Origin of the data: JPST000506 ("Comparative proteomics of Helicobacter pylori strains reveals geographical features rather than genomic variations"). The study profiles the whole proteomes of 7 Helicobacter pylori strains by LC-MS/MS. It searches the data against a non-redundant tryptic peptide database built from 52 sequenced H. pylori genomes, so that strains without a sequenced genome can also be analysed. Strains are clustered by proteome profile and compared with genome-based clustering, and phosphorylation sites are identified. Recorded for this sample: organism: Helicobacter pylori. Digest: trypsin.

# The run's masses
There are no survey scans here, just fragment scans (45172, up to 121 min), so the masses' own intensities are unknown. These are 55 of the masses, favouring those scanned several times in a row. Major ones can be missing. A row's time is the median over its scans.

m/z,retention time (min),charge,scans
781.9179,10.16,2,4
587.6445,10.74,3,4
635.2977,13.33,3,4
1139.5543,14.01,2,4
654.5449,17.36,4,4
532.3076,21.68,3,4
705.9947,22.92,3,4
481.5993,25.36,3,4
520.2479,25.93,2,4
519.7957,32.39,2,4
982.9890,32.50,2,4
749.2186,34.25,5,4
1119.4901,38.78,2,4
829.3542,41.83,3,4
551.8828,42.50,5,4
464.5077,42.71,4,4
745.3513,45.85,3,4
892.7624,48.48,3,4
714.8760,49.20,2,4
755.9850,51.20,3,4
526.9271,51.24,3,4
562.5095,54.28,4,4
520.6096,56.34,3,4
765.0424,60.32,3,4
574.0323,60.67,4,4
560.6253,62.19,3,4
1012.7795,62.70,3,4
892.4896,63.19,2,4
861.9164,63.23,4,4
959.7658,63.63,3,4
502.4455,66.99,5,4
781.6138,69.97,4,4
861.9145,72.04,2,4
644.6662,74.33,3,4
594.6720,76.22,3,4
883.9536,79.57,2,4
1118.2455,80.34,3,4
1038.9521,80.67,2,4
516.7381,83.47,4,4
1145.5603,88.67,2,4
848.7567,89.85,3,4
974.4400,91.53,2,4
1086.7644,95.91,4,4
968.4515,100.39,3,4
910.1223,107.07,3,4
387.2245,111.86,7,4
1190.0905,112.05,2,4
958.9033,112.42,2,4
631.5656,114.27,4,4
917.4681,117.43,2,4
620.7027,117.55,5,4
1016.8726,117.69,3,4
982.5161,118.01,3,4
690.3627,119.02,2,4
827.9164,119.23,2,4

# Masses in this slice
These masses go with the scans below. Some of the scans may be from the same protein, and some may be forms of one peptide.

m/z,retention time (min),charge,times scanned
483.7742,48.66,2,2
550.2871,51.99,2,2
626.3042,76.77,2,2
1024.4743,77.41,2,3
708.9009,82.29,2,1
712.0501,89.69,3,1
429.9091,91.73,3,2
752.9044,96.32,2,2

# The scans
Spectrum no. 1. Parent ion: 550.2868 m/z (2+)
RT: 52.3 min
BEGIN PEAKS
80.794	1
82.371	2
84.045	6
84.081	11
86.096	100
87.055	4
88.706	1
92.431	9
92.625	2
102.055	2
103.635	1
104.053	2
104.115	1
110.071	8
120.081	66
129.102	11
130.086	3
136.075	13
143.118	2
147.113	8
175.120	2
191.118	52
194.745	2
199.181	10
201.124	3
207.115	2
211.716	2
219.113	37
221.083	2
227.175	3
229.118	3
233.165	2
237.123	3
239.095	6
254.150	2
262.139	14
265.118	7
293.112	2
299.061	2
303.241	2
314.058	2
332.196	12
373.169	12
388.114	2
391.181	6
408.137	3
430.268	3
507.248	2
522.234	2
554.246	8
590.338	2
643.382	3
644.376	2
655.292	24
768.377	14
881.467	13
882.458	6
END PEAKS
Proposed sequence: AFLITYEDK
Chance of being right: 99%
Alternatives: nothing close
From: Peptidase (BB432_04835, A0AAX0RHC9)
Annotated peaks: y1 147.113, y2 262.139, y3 391.181, y4 554.246, y5 655.292, y6 768.377, y7 881.467, b2 219.113, b3 332.196, y1-H2O 129.102, y1-NH3 130.086, y3-H2O 373.169, a2 191.118, internal-LI-CO 199.181, internal-LI 227.175, internal-TY-CO 237.123, internal-TY 265.118, internal-YE 293.112, internal-YED 408.137, internal-ITYE 507.248, imm. E-H2O 84.045, imm. K-NH3 84.081, imm. L/I 86.096, imm. E 102.055, imm. F 120.081, imm. Y 136.075

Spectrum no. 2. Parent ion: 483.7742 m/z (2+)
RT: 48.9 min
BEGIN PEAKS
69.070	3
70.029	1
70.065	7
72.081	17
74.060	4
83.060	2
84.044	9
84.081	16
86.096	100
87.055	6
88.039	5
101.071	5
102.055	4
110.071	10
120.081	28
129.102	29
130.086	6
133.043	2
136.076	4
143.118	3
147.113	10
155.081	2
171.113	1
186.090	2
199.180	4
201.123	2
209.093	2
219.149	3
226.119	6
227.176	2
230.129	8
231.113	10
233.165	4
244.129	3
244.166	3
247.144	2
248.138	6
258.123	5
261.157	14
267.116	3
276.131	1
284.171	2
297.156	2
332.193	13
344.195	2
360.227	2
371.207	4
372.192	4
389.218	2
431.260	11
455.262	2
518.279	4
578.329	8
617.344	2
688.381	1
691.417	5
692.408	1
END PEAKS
Proposed sequence: QFLFVANK
Chance of being right: 99%
Alternatives: nothing close
From: Peptidase (BB432_04835, A0AAX0RHC9)
Annotated peaks: y1 147.113, y2 261.157, y3 332.193, y4 431.260, y5 578.329, y6 691.417, b2 276.131, b3 389.218, y1-H2O 129.102, y1-NH3 130.086, y2-NH3 244.129, b2-H2O 258.123, b3-H2O 371.207, b3-NH3 372.192, b4-H2O 518.279, b5-H2O 617.344, b6-H2O 688.381, a1 101.071, a2 248.138, internal-VA-CO 143.118, internal-VA 171.113, internal-FV-CO 219.149, internal-FV 247.144, internal-LFV 360.227, imm. V 72.081, imm. Q-NH3 84.044, imm. K-NH3 84.081, imm. L/I 86.096, imm. N 87.055, imm. F 120.081

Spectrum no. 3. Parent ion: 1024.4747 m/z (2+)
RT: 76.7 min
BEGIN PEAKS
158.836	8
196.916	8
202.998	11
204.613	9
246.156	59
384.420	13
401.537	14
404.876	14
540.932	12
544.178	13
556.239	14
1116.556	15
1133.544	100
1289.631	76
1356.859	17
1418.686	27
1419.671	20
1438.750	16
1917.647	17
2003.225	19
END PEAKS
Proposed sequence: DATDNLEGVSQSELEVDAR
Chance of being right: 60%
Alternatives: nothing close
From: Ribonucleoside-diphosphate reductase subunit alpha (nrdA, Q9ZLF9), if the peptide is right
Annotated peaks: y2 246.156, y10 1133.544, y12 1289.631, y13 1418.686

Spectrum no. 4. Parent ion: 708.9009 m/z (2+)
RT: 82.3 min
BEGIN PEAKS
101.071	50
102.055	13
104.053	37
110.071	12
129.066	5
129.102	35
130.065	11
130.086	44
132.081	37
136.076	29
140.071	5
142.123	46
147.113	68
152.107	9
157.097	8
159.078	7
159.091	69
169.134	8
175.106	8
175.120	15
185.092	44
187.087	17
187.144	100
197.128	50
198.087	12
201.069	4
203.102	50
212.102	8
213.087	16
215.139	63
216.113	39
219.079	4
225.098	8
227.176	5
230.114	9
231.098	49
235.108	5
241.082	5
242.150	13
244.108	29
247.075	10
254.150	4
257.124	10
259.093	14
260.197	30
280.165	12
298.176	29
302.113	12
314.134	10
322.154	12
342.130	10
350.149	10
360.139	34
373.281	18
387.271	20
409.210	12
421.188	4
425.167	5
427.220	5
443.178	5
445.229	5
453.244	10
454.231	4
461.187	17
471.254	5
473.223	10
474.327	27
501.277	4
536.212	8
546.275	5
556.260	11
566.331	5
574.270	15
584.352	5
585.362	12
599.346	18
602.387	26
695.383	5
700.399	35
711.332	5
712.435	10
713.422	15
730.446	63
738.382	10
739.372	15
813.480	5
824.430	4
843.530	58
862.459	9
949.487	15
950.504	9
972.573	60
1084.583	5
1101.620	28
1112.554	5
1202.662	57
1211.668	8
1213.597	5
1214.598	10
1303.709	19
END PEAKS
Proposed sequence: ITTEEIQQTLIK
Chance of being right: 99%
Alternatives: nothing close
From: Ribonucleoside-diphosphate reductase subunit alpha (nrdA, Q9ZLF9)
Annotated peaks: y1 147.113, y2 260.197, y3 373.281, y4 474.327, y5 602.387, y6 730.446, y7 843.530, y8 972.573, y9 1101.620, y10 1202.662, y11 1303.709, b2 215.139, b4 445.229, b5 574.270, y1-H2O 129.102, y1-NH3 130.086, y5-NH3 585.362, y6-H2O 712.435, y6-NH3 713.422, y9-NH3 1084.583, b2-H2O 197.128, b3-H2O 298.176, b4-H2O 427.220, b5-H2O 556.260, a2 187.144, a5 546.275, internal-TT-CO 175.106, internal-TT-H2O 185.092, internal-TT 203.102, internal-QT-H2O 212.102, internal-TE-H2O 213.087, internal-LI 227.176, internal-QT 230.114, internal-TE 231.098, internal-EE-H2O 241.082, internal-IQ 242.150, internal-QQ 257.124, internal-EE 259.093, internal-TEE-H2O 342.130, internal-TEE 360.139, internal-TTEE 461.187, internal-IQQT 471.254, internal-TEEI 473.223, imm. Q 101.071, imm. E 102.055

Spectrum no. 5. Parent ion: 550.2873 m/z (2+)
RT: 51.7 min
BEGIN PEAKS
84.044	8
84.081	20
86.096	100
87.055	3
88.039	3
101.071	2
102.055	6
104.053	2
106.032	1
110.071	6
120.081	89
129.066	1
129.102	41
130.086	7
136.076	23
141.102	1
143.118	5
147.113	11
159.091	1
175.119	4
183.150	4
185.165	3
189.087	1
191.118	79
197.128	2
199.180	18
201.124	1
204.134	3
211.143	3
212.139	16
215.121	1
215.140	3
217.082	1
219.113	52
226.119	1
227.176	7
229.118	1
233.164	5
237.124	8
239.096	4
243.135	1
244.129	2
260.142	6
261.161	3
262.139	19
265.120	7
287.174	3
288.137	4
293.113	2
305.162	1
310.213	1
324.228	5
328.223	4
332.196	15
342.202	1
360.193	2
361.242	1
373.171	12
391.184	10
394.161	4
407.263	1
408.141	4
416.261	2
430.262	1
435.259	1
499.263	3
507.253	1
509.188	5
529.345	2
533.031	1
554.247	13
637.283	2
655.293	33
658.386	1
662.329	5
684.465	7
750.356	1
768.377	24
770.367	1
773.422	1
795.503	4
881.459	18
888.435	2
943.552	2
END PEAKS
The same precursor as scan 1. The peaks in common include that scan's b3, y1, y2, y3, y4, y5, y6 and y7.
Proposed sequence: AFLITYEDK
Chance of being right: 99%
Alternatives: nothing close
From: Peptidase (BB432_04835, A0AAX0RHC9)
Annotated peaks: y1 147.113, y2 262.139, y3 391.184, y4 554.247, y5 655.293, y6 768.377, y7 881.459, b2 219.113, b3 332.196, y1-H2O 129.102, y1-NH3 130.086, y2-H2O 244.129, y3-H2O 373.171, y5-H2O 637.283, a2 191.118, internal-IT-H2O 197.128, internal-LI-CO 199.180, internal-IT 215.140, internal-LI 227.176, internal-FL-CO 233.164, internal-TY-CO 237.124, internal-FL 261.161, internal-TY 265.120, internal-YE 293.113, internal-LIT-H2O 310.213, internal-LIT 328.223, internal-TYE 394.161, internal-YED 408.141, internal-TYED 509.188, imm. E-H2O 84.044, imm. K-NH3 84.081, imm. L/I 86.096, imm. D 88.039, imm. E 102.055, imm. F 120.081, imm. Y 136.076

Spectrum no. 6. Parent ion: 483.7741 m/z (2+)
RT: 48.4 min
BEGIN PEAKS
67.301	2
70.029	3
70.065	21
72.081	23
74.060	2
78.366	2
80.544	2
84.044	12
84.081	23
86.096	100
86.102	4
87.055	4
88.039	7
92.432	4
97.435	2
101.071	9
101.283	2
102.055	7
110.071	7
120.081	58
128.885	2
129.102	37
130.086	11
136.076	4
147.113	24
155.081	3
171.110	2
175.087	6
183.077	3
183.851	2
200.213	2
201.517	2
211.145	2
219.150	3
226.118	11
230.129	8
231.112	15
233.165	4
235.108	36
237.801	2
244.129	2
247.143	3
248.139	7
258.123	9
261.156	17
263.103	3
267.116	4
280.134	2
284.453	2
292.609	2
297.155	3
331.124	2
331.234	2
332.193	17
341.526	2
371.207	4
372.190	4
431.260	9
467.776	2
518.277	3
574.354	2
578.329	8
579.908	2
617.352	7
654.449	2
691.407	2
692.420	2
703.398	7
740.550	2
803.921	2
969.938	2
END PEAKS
The same precursor as scan 2. Shared peaks include that scan's y1, y2, y3, y4, y5 and y6.
Proposed sequence: QFLFVANK
Chance of being right: 99%
Alternatives: nothing close
From: Peptidase (BB432_04835, A0AAX0RHC9)
Annotated peaks: y1 147.113, y2 261.156, y3 332.193, y4 431.260, y5 578.329, y6 691.407, y1-H2O 129.102, y1-NH3 130.086, y2-NH3 244.129, b2-H2O 258.123, b3-H2O 371.207, b3-NH3 372.190, b4-H2O 518.277, a1 101.071, a2 248.139, internal-FV-CO 219.150, internal-FV 247.143, imm. V 72.081, imm. Q-NH3 84.044, imm. K-NH3 84.081, imm. L/I 86.096, imm. N 87.055, imm. F 120.081

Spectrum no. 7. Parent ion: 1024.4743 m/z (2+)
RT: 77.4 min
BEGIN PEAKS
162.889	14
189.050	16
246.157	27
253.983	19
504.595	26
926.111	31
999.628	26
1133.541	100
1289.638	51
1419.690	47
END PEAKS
Proposed sequence: DATDNLEGVSQSELEVDAR
Chance of being right: 60%
Alternatives: nothing close
From: Ribonucleoside-diphosphate reductase subunit alpha (nrdA, Q9ZLF9), if the peptide is right
Annotated peaks: y2 246.157, y10 1133.541, y12 1289.638

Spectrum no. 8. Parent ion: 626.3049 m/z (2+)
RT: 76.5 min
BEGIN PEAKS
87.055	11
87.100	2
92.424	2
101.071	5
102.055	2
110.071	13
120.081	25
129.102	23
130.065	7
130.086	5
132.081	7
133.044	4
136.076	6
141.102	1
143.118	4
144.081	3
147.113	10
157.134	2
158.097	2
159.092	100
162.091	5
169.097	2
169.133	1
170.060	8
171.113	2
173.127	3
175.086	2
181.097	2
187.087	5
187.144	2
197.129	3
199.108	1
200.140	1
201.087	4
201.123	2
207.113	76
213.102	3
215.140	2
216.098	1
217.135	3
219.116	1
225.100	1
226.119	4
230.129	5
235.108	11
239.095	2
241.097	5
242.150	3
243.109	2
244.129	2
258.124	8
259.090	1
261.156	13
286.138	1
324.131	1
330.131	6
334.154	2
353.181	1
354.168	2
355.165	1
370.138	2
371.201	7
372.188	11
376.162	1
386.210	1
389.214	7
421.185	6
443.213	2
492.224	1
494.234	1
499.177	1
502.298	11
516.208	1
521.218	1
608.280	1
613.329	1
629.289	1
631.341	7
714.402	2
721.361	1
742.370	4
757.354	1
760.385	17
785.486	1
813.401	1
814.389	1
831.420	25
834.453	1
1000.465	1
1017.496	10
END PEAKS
Proposed sequence: SFWAEELQNK
Chance of being right: 99%
Alternatives: nothing close
From: Peptidase (BB432_04835, A0AAX0RHC9)
Annotated peaks: y1 147.113, y2 261.156, y3 389.214, y4 502.298, y5 631.341, y6 760.385, y7 831.420, y8 1017.496, b2 235.108, b3 421.185, b4 492.224, y1-H2O 129.102, y1-NH3 130.086, y2-NH3 244.129, y3-H2O 371.201, y3-NH3 372.188, y5-H2O 613.329, y6-H2O 742.370, y7-NH3 814.389, y8-NH3 1000.465, a2 207.113, internal-AE 201.087, internal-WA-CO 230.129, internal-LQ 242.150, internal-QN 243.109, internal-WA 258.124, internal-EE 259.090, internal-AEE 330.131, internal-FW 334.154, internal-AEEL 443.213, internal-WAEE 516.208, imm. N 87.055, imm. Q 101.071, imm. E 102.055, imm. F 120.081, imm. W 159.092

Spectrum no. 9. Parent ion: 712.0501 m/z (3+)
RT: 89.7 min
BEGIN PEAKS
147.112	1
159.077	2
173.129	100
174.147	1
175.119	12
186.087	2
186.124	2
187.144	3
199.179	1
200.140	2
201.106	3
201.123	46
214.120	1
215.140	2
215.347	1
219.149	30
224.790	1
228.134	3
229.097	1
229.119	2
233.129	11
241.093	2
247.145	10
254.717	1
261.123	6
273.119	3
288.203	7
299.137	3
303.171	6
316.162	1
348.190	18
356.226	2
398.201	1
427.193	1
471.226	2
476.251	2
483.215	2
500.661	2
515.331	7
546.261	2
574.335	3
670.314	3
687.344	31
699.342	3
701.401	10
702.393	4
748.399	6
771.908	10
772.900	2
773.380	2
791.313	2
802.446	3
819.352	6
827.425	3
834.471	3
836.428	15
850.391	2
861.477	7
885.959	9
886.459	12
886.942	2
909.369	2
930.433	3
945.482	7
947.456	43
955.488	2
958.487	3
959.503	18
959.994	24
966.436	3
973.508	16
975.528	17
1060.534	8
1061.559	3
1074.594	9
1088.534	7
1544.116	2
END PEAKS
Proposed sequence: KNIAFSSINVIPYPNSQNK
Chance of being right: 99%
Alternatives: nothing close
From: Peptidase (BB432_04835, A0AAX0RHC9)
Annotated peaks: y1 147.112, y4 476.251, y6 687.344, y7 850.391, y8 947.456, y9 1060.534, b3 356.226, b5 574.335, b7 748.399, b8 861.477, b9 975.528, b10 1074.594, y6-NH3 670.314, y8-NH3 930.433, y14-H2O++ 771.908, b9-NH3 958.487, internal-PNS 299.137, internal-PNSQ 427.193

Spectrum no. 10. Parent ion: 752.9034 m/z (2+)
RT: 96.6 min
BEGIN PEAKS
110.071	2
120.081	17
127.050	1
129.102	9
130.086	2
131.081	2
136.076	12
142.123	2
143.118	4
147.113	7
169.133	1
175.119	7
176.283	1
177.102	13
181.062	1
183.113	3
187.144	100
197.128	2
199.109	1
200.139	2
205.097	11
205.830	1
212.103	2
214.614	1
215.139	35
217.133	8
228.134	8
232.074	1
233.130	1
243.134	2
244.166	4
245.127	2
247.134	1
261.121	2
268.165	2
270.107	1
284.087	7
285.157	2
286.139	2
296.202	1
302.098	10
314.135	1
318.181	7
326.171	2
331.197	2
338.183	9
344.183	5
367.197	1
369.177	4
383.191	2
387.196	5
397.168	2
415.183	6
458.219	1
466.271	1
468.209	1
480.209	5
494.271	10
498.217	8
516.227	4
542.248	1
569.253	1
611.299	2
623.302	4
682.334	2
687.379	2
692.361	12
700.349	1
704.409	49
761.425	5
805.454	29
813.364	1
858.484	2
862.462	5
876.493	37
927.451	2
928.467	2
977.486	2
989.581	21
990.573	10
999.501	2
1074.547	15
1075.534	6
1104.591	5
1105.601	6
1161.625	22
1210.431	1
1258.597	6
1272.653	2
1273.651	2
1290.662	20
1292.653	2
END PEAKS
Proposed sequence: TLEGDLATPIGVYR
Chance of being right: 99%
Alternatives: nothing close
From: Peptidase (BB432_04835, A0AAX0RHC9)
Annotated peaks: y1 175.119, y2 338.183, y4 494.271, y6 704.409, y7 805.454, y8 876.493, y9 989.581, y10 1104.591, y11 1161.625, y12 1290.662, b2 215.139, b3 344.183, b5 516.227, b7 700.349, y6-NH3 687.379, y8-H2O 858.484, y12-H2O 1272.653, y12-NH3 1273.651, b2-H2O 197.128, b3-H2O 326.171, b4-H2O 383.191, b5-H2O 498.217, b6-H2O 611.299, b7-H2O 682.334, a2 187.144, internal-TP 199.109, internal-LE 243.134, internal-PIG 268.165, internal-EGD-H2O 284.087, internal-GDL 286.139, internal-EGD 302.098, internal-LEGD 415.183, imm. Y 136.076, y10 13C 1105.601

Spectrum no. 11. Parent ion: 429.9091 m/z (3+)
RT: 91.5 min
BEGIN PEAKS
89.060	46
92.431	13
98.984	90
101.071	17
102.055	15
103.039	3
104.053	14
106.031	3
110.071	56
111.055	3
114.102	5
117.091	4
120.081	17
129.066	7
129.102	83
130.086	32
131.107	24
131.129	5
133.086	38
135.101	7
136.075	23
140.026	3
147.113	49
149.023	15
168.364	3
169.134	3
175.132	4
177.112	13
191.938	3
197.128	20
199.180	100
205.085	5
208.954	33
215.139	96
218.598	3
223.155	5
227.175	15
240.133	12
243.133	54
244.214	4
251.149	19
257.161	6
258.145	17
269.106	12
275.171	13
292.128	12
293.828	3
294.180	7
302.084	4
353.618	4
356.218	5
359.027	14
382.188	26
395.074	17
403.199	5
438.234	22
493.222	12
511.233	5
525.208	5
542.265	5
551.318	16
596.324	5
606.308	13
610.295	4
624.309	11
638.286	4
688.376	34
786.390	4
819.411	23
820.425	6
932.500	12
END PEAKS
Proposed sequence: LLEIMHLYQK
Chance of being right: 99%
Alternatives: nothing close
From: Peptidase (BB432_04835, A0AAX0RHC9)
Annotated peaks: y1 147.113, y2 275.171, y3 438.234, y4 551.318, y5 688.376, y6 819.411, y7 932.500, b2 227.175, b3 356.218, y1-H2O 129.102, y1-NH3 130.086, y2-H2O 257.161, y2-NH3 258.145, a2 199.180, internal-IMH 382.188, internal-EIMH 511.233, imm. Q 101.071, imm. E 102.055, imm. M 104.053, imm. H 110.071, imm. Y 136.075

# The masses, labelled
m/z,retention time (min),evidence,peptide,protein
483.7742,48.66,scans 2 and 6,QFLFVANK,Peptidase (A0AAX0RHC9)
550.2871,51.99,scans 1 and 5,AFLITYEDK,Peptidase (A0AAX0RHC9)
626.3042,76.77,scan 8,SFWAEELQNK,Peptidase (A0AAX0RHC9)
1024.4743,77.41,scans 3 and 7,DATDNLEGVSQSELEVDAR (uncertain),"nrdA, if the peptide is right"
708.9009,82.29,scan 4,ITTEEIQQTLIK,nrdA
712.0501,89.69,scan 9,KNIAFSSINVIPYPNSQNK,Peptidase (A0AAX0RHC9)
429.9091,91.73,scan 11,LLEIMHLYQK,Peptidase (A0AAX0RHC9)
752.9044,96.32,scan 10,TLEGDLATPIGVYR,Peptidase (A0AAX0RHC9)

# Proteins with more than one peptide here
- Scans 1, 2, 5, 6, 8, 9, 10 and 11: 6 peptides of Peptidase (BB432_04835, A0AAX0RHC9). These scans cover residues 21-30, 48-57, 68-75, 108-121, 196-204 and 268-286 of its 330 residues.